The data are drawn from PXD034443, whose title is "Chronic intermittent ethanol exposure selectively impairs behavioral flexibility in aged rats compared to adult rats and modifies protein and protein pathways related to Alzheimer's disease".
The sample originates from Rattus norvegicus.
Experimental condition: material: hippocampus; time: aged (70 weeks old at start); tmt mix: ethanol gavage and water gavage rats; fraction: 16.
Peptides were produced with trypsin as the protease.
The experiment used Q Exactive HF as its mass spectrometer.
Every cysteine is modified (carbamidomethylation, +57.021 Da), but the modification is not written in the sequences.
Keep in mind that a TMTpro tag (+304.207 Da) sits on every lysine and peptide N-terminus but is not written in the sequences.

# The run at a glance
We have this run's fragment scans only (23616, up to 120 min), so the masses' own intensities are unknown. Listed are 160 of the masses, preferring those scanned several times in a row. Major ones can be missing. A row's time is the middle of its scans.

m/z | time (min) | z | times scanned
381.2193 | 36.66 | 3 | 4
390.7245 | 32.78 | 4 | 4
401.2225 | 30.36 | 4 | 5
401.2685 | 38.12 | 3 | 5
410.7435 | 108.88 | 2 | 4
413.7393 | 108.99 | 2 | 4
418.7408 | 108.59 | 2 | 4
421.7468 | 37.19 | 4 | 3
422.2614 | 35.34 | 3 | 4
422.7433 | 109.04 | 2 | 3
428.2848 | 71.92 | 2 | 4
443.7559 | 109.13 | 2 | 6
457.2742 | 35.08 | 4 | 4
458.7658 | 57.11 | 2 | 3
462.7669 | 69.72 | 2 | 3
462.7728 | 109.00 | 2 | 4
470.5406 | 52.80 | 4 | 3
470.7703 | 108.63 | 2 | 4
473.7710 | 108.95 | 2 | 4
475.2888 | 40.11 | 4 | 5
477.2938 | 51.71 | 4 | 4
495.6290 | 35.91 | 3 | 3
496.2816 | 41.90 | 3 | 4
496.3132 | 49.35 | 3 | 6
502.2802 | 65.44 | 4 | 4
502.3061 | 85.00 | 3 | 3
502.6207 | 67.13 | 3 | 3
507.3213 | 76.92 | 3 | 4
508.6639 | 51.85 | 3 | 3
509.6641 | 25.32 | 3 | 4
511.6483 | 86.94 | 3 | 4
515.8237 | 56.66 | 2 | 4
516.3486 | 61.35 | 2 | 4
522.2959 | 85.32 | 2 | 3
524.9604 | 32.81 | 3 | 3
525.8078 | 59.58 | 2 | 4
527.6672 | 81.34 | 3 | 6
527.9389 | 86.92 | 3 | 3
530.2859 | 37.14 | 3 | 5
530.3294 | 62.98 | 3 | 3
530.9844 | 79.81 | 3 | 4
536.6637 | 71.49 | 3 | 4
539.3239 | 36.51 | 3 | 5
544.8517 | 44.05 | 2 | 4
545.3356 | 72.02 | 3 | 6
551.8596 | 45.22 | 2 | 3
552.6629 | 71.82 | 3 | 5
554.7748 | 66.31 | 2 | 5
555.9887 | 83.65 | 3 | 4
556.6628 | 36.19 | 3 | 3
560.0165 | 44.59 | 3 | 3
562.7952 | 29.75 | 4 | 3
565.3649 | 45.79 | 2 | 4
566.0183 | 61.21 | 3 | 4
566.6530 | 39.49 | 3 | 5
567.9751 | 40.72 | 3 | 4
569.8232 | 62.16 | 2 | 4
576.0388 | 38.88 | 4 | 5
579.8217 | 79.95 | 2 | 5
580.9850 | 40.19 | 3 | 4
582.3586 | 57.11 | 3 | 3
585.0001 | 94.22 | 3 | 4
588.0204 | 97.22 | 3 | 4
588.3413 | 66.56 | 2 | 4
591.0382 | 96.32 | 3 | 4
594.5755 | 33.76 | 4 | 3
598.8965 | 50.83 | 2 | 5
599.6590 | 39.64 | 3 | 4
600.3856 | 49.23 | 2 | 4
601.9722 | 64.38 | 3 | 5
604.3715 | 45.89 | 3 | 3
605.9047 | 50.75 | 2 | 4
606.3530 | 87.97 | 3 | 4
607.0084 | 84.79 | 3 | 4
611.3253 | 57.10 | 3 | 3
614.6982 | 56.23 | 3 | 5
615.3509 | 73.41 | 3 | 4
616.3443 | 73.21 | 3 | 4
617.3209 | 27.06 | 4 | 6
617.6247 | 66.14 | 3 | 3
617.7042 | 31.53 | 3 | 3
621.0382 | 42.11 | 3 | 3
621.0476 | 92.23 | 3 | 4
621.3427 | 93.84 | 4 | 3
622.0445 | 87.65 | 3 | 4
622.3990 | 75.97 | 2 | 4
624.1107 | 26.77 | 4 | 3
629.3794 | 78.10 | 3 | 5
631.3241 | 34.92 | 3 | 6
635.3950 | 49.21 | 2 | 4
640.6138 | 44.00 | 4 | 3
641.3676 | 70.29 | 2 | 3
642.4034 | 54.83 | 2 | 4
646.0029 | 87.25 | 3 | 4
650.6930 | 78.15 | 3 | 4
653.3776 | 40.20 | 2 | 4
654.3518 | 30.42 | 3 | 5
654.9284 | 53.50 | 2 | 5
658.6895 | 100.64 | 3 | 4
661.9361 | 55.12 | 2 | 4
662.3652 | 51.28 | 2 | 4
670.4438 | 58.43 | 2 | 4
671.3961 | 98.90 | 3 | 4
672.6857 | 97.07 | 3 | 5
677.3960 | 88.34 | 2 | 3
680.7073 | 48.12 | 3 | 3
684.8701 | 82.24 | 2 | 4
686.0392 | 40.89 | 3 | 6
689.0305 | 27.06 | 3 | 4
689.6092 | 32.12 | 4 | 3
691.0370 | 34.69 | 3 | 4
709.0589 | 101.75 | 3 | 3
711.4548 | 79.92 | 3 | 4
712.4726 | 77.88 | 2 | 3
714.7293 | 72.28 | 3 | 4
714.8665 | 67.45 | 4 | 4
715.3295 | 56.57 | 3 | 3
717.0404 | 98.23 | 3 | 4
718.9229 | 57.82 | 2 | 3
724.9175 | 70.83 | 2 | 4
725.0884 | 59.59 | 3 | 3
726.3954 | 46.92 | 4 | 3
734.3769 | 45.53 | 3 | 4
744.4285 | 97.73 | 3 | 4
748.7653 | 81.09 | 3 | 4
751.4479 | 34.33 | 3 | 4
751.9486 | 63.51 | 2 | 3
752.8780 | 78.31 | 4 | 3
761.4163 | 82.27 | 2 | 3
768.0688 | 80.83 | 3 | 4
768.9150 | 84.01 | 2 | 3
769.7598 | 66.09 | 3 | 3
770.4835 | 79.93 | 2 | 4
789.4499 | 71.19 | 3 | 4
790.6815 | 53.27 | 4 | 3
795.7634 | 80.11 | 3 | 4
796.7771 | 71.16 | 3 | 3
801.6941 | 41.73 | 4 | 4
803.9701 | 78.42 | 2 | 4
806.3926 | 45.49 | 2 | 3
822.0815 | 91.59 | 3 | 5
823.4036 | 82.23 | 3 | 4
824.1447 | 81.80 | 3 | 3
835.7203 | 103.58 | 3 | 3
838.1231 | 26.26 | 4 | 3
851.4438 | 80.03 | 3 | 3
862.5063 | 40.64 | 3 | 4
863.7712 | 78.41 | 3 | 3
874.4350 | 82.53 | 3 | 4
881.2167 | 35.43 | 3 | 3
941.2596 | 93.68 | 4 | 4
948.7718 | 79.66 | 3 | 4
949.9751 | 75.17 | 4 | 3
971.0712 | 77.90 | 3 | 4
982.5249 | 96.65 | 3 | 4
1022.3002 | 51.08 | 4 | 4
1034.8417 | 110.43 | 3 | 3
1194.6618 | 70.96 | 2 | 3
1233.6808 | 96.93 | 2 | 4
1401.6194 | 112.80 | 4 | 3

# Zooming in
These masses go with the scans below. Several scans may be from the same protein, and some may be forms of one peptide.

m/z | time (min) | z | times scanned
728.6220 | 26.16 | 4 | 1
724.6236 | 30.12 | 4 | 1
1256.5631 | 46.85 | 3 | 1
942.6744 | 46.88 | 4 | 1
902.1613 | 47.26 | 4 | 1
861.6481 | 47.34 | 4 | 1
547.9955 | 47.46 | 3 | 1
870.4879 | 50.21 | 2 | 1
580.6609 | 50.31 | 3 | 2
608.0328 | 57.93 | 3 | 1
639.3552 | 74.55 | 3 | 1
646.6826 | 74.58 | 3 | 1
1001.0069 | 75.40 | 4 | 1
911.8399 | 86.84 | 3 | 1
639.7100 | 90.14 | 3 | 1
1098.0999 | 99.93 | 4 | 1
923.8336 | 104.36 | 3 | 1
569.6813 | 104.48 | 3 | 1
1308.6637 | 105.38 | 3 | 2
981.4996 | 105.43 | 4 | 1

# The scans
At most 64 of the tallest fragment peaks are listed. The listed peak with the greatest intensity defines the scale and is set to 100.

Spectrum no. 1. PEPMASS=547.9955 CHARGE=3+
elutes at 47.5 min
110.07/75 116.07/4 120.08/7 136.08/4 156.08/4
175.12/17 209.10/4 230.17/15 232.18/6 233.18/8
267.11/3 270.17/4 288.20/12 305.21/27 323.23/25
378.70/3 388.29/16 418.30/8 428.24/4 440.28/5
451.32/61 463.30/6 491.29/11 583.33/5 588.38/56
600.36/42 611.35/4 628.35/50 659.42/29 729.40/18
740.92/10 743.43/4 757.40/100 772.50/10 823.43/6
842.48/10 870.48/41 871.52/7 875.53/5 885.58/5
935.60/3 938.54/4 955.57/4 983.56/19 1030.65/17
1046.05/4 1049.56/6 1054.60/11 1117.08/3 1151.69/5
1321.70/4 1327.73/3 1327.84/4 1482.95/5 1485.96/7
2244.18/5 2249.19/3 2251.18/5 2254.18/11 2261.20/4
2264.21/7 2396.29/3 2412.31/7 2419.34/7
Peptide call: WHELLAHK (99%)
Annotated peaks: 451.32 is y1, 588.38 is y2, 659.42 is y3, 772.50 is y4, 885.58 is y5, 1151.69 is y7, 491.29 is b1, 628.35 is b2, 757.40 is b3, 870.48 is b4, 983.56 is b5, 1054.60 is b6, 463.30 is a1, 600.36 is a2, 729.40 is a3, 842.48 is a4, 955.57 is a5, 209.10 is int. AH, 267.11 is int. HE, 110.07 is immonium H, 305.21 is cleaved tag

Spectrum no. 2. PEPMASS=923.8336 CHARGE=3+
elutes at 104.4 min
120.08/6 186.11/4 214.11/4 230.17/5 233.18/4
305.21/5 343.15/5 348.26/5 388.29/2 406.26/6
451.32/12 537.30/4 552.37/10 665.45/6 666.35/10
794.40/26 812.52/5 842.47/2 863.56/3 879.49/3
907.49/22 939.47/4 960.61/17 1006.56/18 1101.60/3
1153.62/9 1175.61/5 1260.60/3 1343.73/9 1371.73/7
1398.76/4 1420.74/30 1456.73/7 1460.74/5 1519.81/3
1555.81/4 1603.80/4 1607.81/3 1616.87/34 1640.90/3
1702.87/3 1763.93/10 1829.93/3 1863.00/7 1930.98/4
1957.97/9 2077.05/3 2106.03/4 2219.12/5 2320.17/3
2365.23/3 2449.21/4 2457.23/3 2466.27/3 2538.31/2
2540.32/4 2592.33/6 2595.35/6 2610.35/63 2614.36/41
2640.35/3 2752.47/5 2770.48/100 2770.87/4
Peptide call: unidentified

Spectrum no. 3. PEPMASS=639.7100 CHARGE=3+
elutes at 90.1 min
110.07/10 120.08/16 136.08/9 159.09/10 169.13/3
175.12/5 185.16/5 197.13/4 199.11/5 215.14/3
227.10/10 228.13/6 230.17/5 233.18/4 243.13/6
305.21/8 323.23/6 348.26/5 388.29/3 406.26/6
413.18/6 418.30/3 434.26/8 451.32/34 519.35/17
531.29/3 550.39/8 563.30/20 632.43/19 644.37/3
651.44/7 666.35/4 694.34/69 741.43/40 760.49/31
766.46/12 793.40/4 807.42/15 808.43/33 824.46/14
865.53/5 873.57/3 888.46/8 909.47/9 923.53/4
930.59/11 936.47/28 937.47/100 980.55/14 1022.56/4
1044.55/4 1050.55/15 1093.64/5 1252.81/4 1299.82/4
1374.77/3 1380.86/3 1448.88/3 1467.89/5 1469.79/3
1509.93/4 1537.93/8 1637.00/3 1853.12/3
Peptide call: TLLQIGVM(ox)PLLNER (99%)
Annotated peaks: 175.12 is y1, 531.29 is y4, 644.37 is y5, 741.43 is y6, 888.46 is y7, 1044.55 is y9, 406.26 is b1, 519.35 is b2, 632.43 is b3, 760.49 is b4, 873.57 is b5, 930.59 is b6, 824.46 is y7-CH4SO, 923.53 is y8-CH4SO, 980.55 is y9-CH4SO, 1093.64 is y10-CH4SO, 305.21 is cleaved tag

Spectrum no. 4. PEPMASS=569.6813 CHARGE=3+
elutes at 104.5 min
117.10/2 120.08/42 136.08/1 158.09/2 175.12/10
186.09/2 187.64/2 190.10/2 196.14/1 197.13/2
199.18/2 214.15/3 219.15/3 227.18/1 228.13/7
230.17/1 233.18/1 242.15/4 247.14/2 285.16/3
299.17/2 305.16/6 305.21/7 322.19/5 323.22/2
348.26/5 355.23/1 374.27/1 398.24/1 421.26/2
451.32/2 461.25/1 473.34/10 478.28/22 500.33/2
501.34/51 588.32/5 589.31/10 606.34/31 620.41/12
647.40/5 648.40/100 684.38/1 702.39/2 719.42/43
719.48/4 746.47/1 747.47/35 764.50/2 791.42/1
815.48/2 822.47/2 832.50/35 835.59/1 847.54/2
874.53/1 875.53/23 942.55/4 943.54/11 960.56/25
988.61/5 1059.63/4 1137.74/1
Peptide call: PVFVQLLQGVFR (99%)
Annotated peaks: 175.12 is y1, 322.19 is y2, 421.26 is y3, 478.28 is y4, 606.34 is y5, 719.42 is y6, 832.50 is y7, 960.56 is y8, 1059.63 is y9, 501.34 is b2, 648.40 is b3, 747.47 is b4, 875.53 is b5, 988.61 is b6, 158.09 is y1-NH3, 305.16 is y2-NH3, 461.25 is y4-NH3, 589.31 is y5-NH3, 702.39 is y6-NH3, 815.48 is y7-NH3, 943.54 is y8-NH3, 374.27 is a1, 473.34 is a2, 620.41 is a3, 719.48 is a4, 847.54 is a5, 186.09 is int. QG, 199.18 is int. LL-CO, 214.15 is int. QL-CO, 219.15 is int. VF-CO, 227.18 is int. LL, 228.13 is int. VQ, 242.15 is int. QL, 247.14 is int. VF, 285.16 is int. QGV, 299.17 is int. LQG, 355.23 is int. QLL, 398.24 is int. LQGV, 120.08 is immonium F, 305.21 is cleaved tag

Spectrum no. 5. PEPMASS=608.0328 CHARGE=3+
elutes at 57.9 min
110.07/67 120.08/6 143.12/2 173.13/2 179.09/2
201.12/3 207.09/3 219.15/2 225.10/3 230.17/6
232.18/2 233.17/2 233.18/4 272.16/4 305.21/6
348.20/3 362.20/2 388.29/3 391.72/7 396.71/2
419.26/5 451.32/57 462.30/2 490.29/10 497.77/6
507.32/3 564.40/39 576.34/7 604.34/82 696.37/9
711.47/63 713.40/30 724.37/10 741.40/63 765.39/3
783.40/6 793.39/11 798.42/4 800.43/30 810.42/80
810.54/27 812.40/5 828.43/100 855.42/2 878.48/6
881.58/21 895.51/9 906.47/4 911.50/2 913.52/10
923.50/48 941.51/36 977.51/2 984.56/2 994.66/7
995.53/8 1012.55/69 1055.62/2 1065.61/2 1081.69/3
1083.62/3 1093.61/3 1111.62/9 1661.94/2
Peptide call: NANHSLAVFIK (99%)
Annotated peaks: 451.32 is y1, 564.40 is y2, 711.47 is y3, 810.54 is y4, 881.58 is y5, 994.66 is y6, 1081.69 is y7, 419.26 is b1, 490.29 is b2, 604.34 is b3, 741.40 is b4, 828.43 is b5, 941.51 is b6, 1012.55 is b7, 1111.62 is b8, 724.37 is b4-NH3, 362.20 is b4-H2O++, 810.42 is b5-H2O, 923.50 is b6-H2O, 995.53 is b7-NH3, 497.77 is b7-H2O++, 1093.61 is b8-H2O, 462.30 is a2, 576.34 is a3, 713.40 is a4, 800.43 is a5, 913.52 is a6, 984.56 is a7, 1083.62 is a8, 173.13 is int. SL-CO, 201.12 is int. SL, 207.09 is int. HS-H2O, 225.10 is int. HS, 272.16 is int. SLA, 110.07 is immonium H, 120.08 is immonium F, 305.21 is cleaved tag

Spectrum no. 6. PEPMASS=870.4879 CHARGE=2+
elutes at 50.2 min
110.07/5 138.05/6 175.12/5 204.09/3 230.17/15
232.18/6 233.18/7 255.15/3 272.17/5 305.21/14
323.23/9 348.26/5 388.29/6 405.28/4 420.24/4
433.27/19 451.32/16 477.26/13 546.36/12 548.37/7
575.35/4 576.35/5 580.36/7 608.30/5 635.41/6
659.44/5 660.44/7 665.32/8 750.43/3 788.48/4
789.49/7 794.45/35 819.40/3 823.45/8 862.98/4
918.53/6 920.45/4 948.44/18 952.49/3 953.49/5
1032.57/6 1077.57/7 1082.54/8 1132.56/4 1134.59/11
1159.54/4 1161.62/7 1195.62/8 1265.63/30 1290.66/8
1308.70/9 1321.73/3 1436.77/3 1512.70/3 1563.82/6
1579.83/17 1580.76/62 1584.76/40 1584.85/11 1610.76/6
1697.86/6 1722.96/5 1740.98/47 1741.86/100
Peptide call: QLLEENEEK (90%)
Annotated peaks: 451.32 is y1, 580.36 is y2, 823.45 is y4, 952.49 is y5, 433.27 is b1, 546.36 is b2, 659.44 is b3, 788.48 is b4, 405.28 is a1, 305.21 is cleaved tag

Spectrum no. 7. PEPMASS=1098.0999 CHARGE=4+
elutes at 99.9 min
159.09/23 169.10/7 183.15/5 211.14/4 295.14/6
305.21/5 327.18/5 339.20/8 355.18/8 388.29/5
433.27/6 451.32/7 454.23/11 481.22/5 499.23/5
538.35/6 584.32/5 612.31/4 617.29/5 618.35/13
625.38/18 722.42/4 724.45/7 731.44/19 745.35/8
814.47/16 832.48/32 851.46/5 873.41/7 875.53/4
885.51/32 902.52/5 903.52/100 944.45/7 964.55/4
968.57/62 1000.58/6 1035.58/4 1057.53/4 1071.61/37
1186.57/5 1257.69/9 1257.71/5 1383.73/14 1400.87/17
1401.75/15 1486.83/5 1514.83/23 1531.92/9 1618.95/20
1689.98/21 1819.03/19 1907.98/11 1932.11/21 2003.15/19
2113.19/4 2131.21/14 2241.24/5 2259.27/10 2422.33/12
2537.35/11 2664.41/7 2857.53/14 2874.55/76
Peptide call: QGQLTAPAWSGIPLQDYQQALEASMKPFVSSK (99%)
Annotated peaks: 451.32 is y1, 538.35 is y2, 625.38 is y3, 724.45 is y4, 968.57 is y6, 1400.87 is y7, 1531.92 is y8, 1618.95 is y9, 1689.98 is y10, 1819.03 is y11, 1932.11 is y12, 2003.15 is y13, 2131.21 is y14, 2259.27 is y15, 2422.33 is y16, 2537.35 is y17, 433.27 is b1, 618.35 is b3, 731.44 is b4, 832.48 is b5, 903.52 is b6, 1000.58 is b7, 1071.61 is b8, 1257.69 is b9, 1401.75 is b11, 1514.83 is b12, 2113.19 is y14-H2O, 2241.24 is y15-H2O, 2857.53 is y20-H2O, 814.47 is b5-H2O, 885.51 is b6-H2O, 1383.73 is b11-H2O, 875.53 is a6, 1486.83 is a12, 169.10 is int. AP, 183.15 is int. IP-CO, 211.14 is int. IP, 339.20 is int. PLQ, 355.18 is int. PAW, 454.23 is int. PLQD, 499.23 is int. PAWSG, 612.31 is int. PAWSGI, 617.29 is int. PLQDY, 722.42 is int. ASMK, 745.35 is int. PLQDYQ, 159.09 is immonium W, 305.21 is cleaved tag

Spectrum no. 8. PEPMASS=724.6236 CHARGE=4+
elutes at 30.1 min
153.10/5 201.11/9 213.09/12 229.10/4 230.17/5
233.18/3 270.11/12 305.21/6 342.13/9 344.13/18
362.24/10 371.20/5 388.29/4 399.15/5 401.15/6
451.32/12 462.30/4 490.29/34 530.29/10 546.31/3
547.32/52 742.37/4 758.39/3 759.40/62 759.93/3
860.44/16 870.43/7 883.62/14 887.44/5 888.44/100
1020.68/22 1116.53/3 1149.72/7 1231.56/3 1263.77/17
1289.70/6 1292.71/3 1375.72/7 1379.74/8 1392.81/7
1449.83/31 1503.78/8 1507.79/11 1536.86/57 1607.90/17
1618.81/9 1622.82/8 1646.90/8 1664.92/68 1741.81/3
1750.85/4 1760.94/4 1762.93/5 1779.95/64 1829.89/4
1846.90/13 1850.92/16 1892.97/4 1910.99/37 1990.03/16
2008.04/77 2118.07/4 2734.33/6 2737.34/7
Peptide call: GQGPDEPMDGASGENEHKK (99%)
Annotated peaks: 451.32 is y1, 883.62 is y2, 1020.68 is y3, 1149.72 is y4, 1263.77 is y5, 1392.81 is y6, 1449.83 is y7, 1536.86 is y8, 1607.90 is y9, 1664.92 is y10, 1779.95 is y11, 1910.99 is y12, 2008.04 is y13, 362.24 is b1, 490.29 is b2, 547.32 is b3, 759.40 is b5, 888.44 is b6, 1116.53 is b8, 1231.56 is b9, 759.93 is y8-H2O++, 1646.90 is y10-H2O, 1762.93 is y11-NH3, 1892.97 is y12-H2O, 1990.03 is y13-H2O, 530.29 is b3-NH3, 742.37 is b5-NH3, 870.43 is b6-H2O, 462.30 is a2, 860.44 is a6, 201.11 is int. PM-CO, 213.09 is int. PD, 229.10 is int. PM, 270.11 is int. GPD, 342.13 is int. PDE, 344.13 is int. PMD, 399.15 is int. GPDE, 401.15 is int. PMDG, 305.21 is cleaved tag

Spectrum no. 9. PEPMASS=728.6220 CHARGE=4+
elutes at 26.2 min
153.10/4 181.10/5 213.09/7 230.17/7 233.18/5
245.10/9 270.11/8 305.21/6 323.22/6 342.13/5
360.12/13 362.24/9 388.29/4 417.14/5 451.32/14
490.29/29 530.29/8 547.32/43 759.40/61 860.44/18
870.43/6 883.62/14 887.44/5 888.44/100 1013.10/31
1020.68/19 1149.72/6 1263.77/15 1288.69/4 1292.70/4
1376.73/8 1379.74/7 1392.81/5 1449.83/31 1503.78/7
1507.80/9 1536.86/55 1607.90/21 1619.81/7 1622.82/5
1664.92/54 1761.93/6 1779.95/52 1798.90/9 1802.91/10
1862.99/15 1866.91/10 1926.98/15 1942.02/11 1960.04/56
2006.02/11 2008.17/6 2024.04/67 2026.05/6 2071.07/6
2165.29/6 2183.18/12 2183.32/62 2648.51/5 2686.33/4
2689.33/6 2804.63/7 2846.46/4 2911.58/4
Compared with scan 8, the neutral mass is about 15.99 Da heavier. Shared peaks include that scan's y4, y5, y6, y7, y8, y9, y10 and y11. Shifted by that mass: that scan's y12 to 1926.98, y13 to 2024.04.
Peptide call: GQGPDEPM(ox)DGASGENEHKK (99%)
Annotated peaks: 451.32 is y1, 883.62 is y2, 1020.68 is y3, 1149.72 is y4, 1263.77 is y5, 1392.81 is y6, 1449.83 is y7, 1536.86 is y8, 1607.90 is y9, 1664.92 is y10, 1779.95 is y11, 1926.98 is y12, 2024.04 is y13, 362.24 is b1, 490.29 is b2, 547.32 is b3, 759.40 is b5, 888.44 is b6, 1761.93 is y11-H2O, 1862.99 is y12-CH4SO, 1960.04 is y13-CH4SO, 2006.02 is y13-H2O, 530.29 is b3-NH3, 870.43 is b6-H2O, 860.44 is a6, 213.09 is int. PD, 245.10 is int. PM(ox), 270.11 is int. GPD, 342.13 is int. PDE, 360.12 is int. PM(ox)D, 417.14 is int. PM(ox)DG, 305.21 is cleaved tag

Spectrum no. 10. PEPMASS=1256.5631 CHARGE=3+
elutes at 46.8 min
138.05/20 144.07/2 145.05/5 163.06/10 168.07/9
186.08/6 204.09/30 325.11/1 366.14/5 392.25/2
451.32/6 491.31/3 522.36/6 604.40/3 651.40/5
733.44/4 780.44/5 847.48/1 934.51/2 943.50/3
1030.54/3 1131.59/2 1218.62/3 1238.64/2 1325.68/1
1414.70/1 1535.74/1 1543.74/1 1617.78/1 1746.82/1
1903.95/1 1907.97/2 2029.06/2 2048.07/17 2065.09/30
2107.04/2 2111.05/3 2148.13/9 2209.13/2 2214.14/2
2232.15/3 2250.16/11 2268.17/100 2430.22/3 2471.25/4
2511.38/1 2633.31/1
Peptide call: SVLEN(HexNAc2Hex8)STSYEEAK (90%)
Annotated peaks: 451.32 is y1, 522.36 is y2, 651.40 is y3, 780.44 is y4, 943.50 is y5, 1030.54 is y6, 1131.59 is y7, 1218.62 is y8, 392.25 is b1, 491.31 is b2, 604.40 is b3, 733.44 is b4, 847.48 is b5, 934.51 is b6, 1414.70 is b10, 1543.74 is b11, 138.05 is ox HexNAc fragment, 144.07 is ox HexNAc fragment, 168.07 is ox HexNAc-2H2O, 186.08 is ox HexNAc-H2O, 204.09 is ox HexNAc, 366.14 is ox HexHexNAc, 2065.09 is Y0, 2268.17 is Y1, 2471.25 is Y2, 2633.31 is Y3

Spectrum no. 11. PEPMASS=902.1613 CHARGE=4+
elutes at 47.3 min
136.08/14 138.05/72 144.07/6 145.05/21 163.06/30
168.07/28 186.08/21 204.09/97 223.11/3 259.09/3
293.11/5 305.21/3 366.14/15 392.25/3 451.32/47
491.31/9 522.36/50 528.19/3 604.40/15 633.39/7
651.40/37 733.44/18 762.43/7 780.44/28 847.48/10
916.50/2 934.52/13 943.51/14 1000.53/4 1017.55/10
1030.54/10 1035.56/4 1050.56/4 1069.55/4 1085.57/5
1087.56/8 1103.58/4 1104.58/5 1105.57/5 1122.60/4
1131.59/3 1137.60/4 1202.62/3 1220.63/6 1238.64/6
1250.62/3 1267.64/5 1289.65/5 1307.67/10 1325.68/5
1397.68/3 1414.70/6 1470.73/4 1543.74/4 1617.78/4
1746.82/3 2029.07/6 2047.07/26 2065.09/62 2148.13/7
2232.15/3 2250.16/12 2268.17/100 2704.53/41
Peptide call: SVLEN(HexNAc2Hex7)STSYEEAK (90%)
Annotated peaks: 451.32 is y1, 522.36 is y2, 651.40 is y3, 780.44 is y4, 943.51 is y5, 1030.54 is y6, 1131.59 is y7, 392.25 is b1, 491.31 is b2, 604.40 is b3, 733.44 is b4, 847.48 is b5, 934.52 is b6, 1035.56 is b7, 1122.60 is b8, 1414.70 is b10, 1543.74 is b11, 633.39 is y3-H2O, 762.43 is y4-H2O, 916.50 is b6-H2O, 1017.55 is b7-H2O, 1104.58 is b8-H2O, 1105.57 is b8-NH3, 1267.64 is b9-H2O, 1397.68 is b10-NH3, 138.05 is ox HexNAc fragment, 144.07 is ox HexNAc fragment, 168.07 is ox HexNAc-2H2O, 186.08 is ox HexNAc-H2O, 204.09 is ox HexNAc, 366.14 is ox HexHexNAc, 528.19 is ox Hex2HexNAc, 2065.09 is Y0, 2268.17 is Y1, 259.09 is int. EE, 293.11 is int. YE, 136.08 is immonium Y, 305.21 is cleaved tag

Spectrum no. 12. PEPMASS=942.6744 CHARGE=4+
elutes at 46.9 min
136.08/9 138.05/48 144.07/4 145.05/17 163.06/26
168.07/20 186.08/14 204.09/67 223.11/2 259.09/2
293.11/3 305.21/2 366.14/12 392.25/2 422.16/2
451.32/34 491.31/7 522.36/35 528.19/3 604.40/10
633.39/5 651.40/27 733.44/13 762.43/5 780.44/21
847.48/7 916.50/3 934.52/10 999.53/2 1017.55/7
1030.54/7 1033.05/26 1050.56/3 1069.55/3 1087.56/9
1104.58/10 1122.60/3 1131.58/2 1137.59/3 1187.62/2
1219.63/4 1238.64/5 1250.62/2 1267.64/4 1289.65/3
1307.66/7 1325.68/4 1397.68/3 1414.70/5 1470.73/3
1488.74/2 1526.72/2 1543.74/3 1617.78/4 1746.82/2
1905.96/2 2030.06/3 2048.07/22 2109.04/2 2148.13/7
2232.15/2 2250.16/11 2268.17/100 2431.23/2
Peptide call: SVLEN(HexNAc2Hex8)STSYEEAK (90%)
Annotated peaks: 451.32 is y1, 522.36 is y2, 651.40 is y3, 780.44 is y4, 1030.54 is y6, 1131.58 is y7, 392.25 is b1, 491.31 is b2, 604.40 is b3, 733.44 is b4, 847.48 is b5, 934.52 is b6, 1122.60 is b8, 1414.70 is b10, 1543.74 is b11, 633.39 is y3-H2O, 762.43 is y4-H2O, 916.50 is b6-H2O, 1017.55 is b7-H2O, 1104.58 is b8-H2O, 1267.64 is b9-H2O, 1397.68 is b10-NH3, 1526.72 is b11-NH3, 138.05 is ox HexNAc fragment, 144.07 is ox HexNAc fragment, 168.07 is ox HexNAc-2H2O, 186.08 is ox HexNAc-H2O, 204.09 is ox HexNAc, 366.14 is ox HexHexNAc, 528.19 is ox Hex2HexNAc, 1033.05 is Y0++, 2268.17 is Y1, 259.09 is int. EE, 293.11 is int. YE, 422.16 is int. YEE, 136.08 is immonium Y, 305.21 is cleaved tag

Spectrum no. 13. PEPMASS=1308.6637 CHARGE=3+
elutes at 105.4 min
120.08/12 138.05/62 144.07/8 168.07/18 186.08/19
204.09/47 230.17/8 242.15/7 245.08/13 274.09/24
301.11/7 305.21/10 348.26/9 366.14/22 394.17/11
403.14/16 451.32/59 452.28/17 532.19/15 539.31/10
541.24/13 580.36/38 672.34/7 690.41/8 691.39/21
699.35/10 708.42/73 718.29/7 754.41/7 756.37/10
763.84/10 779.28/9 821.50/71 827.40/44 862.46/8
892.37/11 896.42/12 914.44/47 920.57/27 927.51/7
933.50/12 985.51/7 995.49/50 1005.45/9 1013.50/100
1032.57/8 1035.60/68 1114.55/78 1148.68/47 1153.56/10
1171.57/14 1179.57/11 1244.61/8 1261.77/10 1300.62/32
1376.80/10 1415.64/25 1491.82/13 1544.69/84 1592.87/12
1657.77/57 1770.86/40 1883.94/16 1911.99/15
Peptide call: FSCGASVTGEDEIIIQGDFTDDIIDVIQEK at M+1 (99%)
Annotated peaks: 451.32 is y1, 580.36 is y2, 708.42 is y3, 821.50 is y4, 920.57 is y5, 1035.60 is y6, 1148.68 is y7, 1261.77 is y8, 1376.80 is y9, 1491.82 is y10, 1592.87 is y11, 1911.99 is y14, 452.28 is b1, 539.31 is b2, 699.35 is b3, 756.37 is b4, 827.40 is b5, 914.44 is b6, 1013.50 is b7, 1114.55 is b8, 1171.57 is b9, 1300.62 is b10, 1415.64 is b11, 1544.69 is b12, 1657.77 is b13, 1770.86 is b14, 1883.94 is b15, 690.41 is y3-H2O, 691.39 is y3-NH3, 896.42 is b6-H2O, 995.49 is b7-H2O, 1153.56 is b9-H2O, 985.51 is a7, 242.15 is int. IQ, 245.08 is int. ED, 301.11 is int. QGD, 403.14 is int. TGED, 120.08 is immonium F, 305.21 is cleaved tag

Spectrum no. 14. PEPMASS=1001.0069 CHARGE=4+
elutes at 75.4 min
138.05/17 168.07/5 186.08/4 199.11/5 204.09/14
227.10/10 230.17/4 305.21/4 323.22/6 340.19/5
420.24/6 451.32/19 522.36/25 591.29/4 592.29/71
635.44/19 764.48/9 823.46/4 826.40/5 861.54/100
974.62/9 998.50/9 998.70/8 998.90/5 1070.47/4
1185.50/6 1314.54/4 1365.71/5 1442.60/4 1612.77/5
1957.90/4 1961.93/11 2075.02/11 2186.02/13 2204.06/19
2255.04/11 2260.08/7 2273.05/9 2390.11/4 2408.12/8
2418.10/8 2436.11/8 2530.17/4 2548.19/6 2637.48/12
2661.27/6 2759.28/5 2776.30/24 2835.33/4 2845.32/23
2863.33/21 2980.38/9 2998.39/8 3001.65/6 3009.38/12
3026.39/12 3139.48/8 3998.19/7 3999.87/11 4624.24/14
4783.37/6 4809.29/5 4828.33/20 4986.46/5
Peptide call: N(deam)GDPHEDDEQSKLEGSGSGLDSYLPELAK (99%)
Annotated peaks: 451.32 is y1, 522.36 is y2, 635.44 is y3, 764.48 is y4, 861.54 is y5, 974.62 is y6, 420.24 is b1, 592.29 is b3, 826.40 is b5, 1070.47 is b7, 1185.50 is b8, 1314.54 is b9, 1442.60 is b10, 1961.93 is b12, 2075.02 is b13, 2204.06 is b14, 2759.28 is b21-H2O, 3009.38 is b23-H2O, 199.11 is int. PE-CO, 227.10 is int. PE, 340.19 is int. LPE, 305.21 is cleaved tag

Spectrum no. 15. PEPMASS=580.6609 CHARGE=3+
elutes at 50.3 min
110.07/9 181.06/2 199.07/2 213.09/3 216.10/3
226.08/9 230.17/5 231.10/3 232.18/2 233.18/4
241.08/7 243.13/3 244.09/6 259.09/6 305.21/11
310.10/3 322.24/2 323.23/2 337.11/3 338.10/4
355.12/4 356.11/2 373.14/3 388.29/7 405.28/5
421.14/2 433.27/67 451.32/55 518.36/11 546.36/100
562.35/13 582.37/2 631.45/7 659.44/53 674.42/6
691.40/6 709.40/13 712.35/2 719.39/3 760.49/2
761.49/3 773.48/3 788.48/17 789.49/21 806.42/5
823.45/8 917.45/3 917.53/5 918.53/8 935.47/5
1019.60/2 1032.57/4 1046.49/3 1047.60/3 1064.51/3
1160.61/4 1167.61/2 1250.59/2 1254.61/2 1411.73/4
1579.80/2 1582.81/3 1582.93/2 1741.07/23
The same neutral mass as scan 6, at another charge and at about the same time. Shared peaks include scan 6's b1, b2, b3, b4, y1 and y4.
Peptide call: QLLEENEEK (99%)
Annotated peaks: 451.32 is y1, 709.40 is y3, 823.45 is y4, 433.27 is b1, 546.36 is b2, 659.44 is b3, 788.48 is b4, 917.53 is b5, 1160.61 is b7, 562.35 is y2-H2O, 691.40 is y3-H2O, 806.42 is y4-NH3, 935.47 is y5-NH3, 1064.51 is y6-NH3, 405.28 is a1, 518.36 is a2, 631.45 is a3, 760.49 is a4, 216.10 is int. EN-CO, 226.08 is int. EN-H2O, 231.10 is int. EE-CO, 241.08 is int. EE-H2O, 243.13 is int. LE, 244.09 is int. EN, 259.09 is int. EE, 355.12 is int. EEN-H2O, 373.14 is int. EEN, 305.21 is cleaved tag

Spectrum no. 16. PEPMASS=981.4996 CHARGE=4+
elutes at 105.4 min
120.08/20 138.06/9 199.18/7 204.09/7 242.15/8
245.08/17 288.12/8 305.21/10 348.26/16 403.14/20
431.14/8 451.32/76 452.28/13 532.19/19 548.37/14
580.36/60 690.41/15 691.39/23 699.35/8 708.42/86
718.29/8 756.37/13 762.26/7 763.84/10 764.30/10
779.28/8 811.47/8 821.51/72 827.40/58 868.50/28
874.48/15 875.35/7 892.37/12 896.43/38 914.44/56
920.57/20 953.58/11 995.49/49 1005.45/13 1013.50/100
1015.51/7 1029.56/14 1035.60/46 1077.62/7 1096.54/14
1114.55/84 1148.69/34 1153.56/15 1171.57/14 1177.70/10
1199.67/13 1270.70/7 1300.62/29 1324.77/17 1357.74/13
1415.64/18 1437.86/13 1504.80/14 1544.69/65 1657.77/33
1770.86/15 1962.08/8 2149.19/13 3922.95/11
Peptide call: FSCGASVTGEDEIIIQGDFTDDIIDVIQEK (99%)
Annotated peaks: 451.32 is y1, 580.36 is y2, 708.42 is y3, 821.51 is y4, 920.57 is y5, 1035.60 is y6, 1148.69 is y7, 452.28 is b1, 699.35 is b3, 756.37 is b4, 827.40 is b5, 914.44 is b6, 1013.50 is b7, 1114.55 is b8, 1171.57 is b9, 1300.62 is b10, 1415.64 is b11, 1544.69 is b12, 1657.77 is b13, 1770.86 is b14, 690.41 is y3-H2O, 691.39 is y3-NH3, 896.43 is b6-H2O, 995.49 is b7-H2O, 1096.54 is b8-H2O, 1153.56 is b9-H2O, 242.15 is int. IQ, 245.08 is int. ED, 288.12 is int. TGE, 403.14 is int. TGED, 431.14 is int. GEDE, 120.08 is immonium F, 305.21 is cleaved tag

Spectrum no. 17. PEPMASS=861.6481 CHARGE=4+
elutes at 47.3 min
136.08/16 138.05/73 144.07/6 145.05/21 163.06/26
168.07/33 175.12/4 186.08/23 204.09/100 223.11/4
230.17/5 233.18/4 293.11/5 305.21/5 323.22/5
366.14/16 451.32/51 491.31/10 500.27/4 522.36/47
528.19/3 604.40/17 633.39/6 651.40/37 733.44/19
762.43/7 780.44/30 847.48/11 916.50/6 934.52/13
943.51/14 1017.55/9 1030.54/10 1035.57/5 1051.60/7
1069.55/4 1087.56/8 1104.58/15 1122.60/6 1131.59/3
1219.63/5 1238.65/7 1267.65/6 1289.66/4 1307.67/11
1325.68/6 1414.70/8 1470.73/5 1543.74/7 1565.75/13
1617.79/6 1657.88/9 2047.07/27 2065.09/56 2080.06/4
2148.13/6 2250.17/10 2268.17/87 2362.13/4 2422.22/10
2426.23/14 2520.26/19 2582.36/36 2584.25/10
Peptide call: SVLEN(HexNAc2Hex6)STSYEEAK (90%)
Annotated peaks: 451.32 is y1, 522.36 is y2, 651.40 is y3, 780.44 is y4, 943.51 is y5, 1030.54 is y6, 1131.59 is y7, 491.31 is b2, 604.40 is b3, 733.44 is b4, 847.48 is b5, 934.52 is b6, 1035.57 is b7, 1122.60 is b8, 1414.70 is b10, 1543.74 is b11, 633.39 is y3-H2O, 762.43 is y4-H2O, 916.50 is b6-H2O, 1017.55 is b7-H2O, 1104.58 is b8-H2O, 1267.65 is b9-H2O, 138.05 is ox HexNAc fragment, 144.07 is ox HexNAc fragment, 168.07 is ox HexNAc-2H2O, 186.08 is ox HexNAc-H2O, 204.09 is ox HexNAc, 366.14 is ox HexHexNAc, 528.19 is ox Hex2HexNAc, 2065.09 is Y0, 2268.17 is Y1, 293.11 is int. YE, 136.08 is immonium Y, 305.21 is cleaved tag

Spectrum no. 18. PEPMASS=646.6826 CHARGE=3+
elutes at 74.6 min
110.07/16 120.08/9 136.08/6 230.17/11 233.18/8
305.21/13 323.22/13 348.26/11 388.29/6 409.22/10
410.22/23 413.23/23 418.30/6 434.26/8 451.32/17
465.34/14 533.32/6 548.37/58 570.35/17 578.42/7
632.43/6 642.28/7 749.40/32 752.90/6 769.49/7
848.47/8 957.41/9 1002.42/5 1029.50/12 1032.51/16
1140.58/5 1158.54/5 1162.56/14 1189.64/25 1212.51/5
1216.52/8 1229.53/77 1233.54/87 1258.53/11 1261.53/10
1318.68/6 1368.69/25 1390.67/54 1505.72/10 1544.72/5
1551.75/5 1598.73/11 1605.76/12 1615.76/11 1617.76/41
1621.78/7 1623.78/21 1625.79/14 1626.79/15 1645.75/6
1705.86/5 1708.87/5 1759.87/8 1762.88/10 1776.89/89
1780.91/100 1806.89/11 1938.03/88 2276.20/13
Peptide call: ESLDVYELDPK and a sodium ion in place of a proton (+21.982 Da), position not fixed by the fragments (90%)
Annotated peaks: 451.32 is y1, 548.37 is y2, 1189.64 is y7, 752.90 is y10++, 434.26 is b1, 749.40 is b4, 848.47 is b5, 1162.56 is b7, 1390.67 is b9, 1938.03 is prec, 136.08 is immonium Y, 305.21 is cleaved tag

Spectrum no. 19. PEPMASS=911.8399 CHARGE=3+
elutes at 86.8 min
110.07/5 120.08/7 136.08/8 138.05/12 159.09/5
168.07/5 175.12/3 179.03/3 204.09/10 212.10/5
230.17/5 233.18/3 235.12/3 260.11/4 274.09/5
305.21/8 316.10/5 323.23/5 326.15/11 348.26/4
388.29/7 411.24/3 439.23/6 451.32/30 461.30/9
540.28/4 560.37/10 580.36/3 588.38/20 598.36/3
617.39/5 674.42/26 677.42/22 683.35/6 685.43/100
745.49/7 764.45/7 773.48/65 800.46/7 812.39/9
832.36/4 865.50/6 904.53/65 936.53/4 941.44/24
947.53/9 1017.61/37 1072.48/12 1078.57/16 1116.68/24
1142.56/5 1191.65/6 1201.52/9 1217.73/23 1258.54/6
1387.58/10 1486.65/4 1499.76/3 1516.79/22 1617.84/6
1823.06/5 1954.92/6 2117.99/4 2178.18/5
Peptide call: GVVGGVMIVTPNNIMFDPHK (99%)
Annotated peaks: 451.32 is y1, 588.38 is y2, 685.43 is y3, 800.46 is y4, 947.53 is y5, 1078.57 is y6, 1191.65 is y7, 1516.79 is y10, 1617.84 is y11, 461.30 is b2, 560.37 is b3, 617.39 is b4, 674.42 is b5, 773.48 is b6, 904.53 is b7, 1017.61 is b8, 1116.68 is b9, 1217.73 is b10, 1499.76 is y10-NH3, 745.49 is a6, 212.10 is int. PN, 235.12 is int. PH, 326.15 is int. PNN, 439.23 is int. PNNI, 110.07 is immonium H, 120.08 is immonium F, 305.21 is cleaved tag

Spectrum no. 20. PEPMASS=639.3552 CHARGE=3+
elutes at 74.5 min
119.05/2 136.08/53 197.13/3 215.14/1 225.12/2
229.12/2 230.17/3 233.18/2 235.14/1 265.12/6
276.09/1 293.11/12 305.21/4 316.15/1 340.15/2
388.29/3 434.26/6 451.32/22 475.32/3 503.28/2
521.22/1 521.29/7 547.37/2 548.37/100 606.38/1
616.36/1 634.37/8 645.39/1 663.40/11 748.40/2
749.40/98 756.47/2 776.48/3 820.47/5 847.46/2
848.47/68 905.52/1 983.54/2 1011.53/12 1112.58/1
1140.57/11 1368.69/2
Relative to scan 18, this peptide measures about 21.98 Da lighter. The peaks in common include scan 18's b1, b4, b5, y1 and y2. Shifted by that mass: scan 18's b7 to 1140.57, b9 to 1368.69.
Peptide call: ESLDVYELDPK (99%)
Annotated peaks: 451.32 is y1, 548.37 is y2, 663.40 is y3, 776.48 is y4, 905.52 is y5, 434.26 is b1, 521.29 is b2, 634.37 is b3, 749.40 is b4, 848.47 is b5, 1011.53 is b6, 1140.57 is b7, 1368.69 is b9, 645.39 is y3-H2O, 503.28 is b2-H2O, 616.36 is b3-H2O, 606.38 is a3, 820.47 is a5, 983.54 is a6, 1112.58 is a7, 229.12 is int. LD, 265.12 is int. YE-CO, 293.11 is int. YE, 316.15 is int. SLD, 521.22 is int. YELD, 136.08 is immonium Y, 305.21 is cleaved tag

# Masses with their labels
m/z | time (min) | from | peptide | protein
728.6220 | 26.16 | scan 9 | GQGPDEPM(ox)DGASGENEHKK | Itpr1
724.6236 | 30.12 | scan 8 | GQGPDEPMDGASGENEHKK | Itpr1
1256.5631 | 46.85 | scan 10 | SVLEN(HexNAc2Hex8)STSYEEAK | Asah1
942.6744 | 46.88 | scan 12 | SVLEN(HexNAc2Hex8)STSYEEAK | Asah1
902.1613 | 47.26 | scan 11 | SVLEN(HexNAc2Hex7)STSYEEAK | Asah1
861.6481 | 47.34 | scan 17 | SVLEN(HexNAc2Hex6)STSYEEAK | Asah1
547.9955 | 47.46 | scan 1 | WHELLAHK | Asah1
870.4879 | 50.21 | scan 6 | QLLEENEEK | Itpr1
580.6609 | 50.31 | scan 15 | QLLEENEEK | Itpr1
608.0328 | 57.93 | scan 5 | NANHSLAVFIK | Dock9
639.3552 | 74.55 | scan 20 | ESLDVYELDPK | Asah1
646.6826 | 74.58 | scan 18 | ESLDVYELDPK with a sodium ion in place of a proton (+21.982 Da); the site is not settled | Asah1
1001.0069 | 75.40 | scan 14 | N(deam)GDPHEDDEQSKLEGSGSGLDSYLPELAK | Dock9
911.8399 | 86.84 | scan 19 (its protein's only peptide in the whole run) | GVVGGVMIVTPNNIMFDPHK | Ncoa7 (rests on one peptide)
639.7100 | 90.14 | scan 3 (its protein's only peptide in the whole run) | TLLQIGVM(ox)PLLNER | Pltp (rests on one peptide)
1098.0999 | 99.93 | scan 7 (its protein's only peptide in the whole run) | QGQLTAPAWSGIPLQDYQQALEASMKPFVSSK | Mecr (rests on one peptide)
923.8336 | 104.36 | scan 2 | no label | -
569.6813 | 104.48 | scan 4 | PVFVQLLQGVFR | Itpr1
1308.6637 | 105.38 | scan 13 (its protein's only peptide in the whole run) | FSCGASVTGEDEIIIQGDFTDDIIDVIQEK at M+1 | Denr (rests on one peptide)
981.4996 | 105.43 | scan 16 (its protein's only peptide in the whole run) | FSCGASVTGEDEIIIQGDFTDDIIDVIQEK | Denr (rests on one peptide)

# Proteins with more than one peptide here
- Scans 1, 10, 11, 12, 17, 18 and 20: 3 peptides of Acid ceramidase (Asah1, Q6P7S1). These scans cover residues 61-68, 254-266 and 299-309 of its 394 residues.
- Scans 4, 6, 8, 9 and 15: 3 peptides of Inositol 1,4,5-trisphosphate-gated calcium channel ITPR1 (Itpr1, P29994). These scans cover residues 1136-1154, 1507-1518 and 1662-1670 of its 2750 residues.
- Scans 5 and 14: 2 peptides of Dedicator of cytokinesis 9 (Dock9, F1LSM8). These scans cover residues 292-320 and 1018-1028 of its 2116 residues.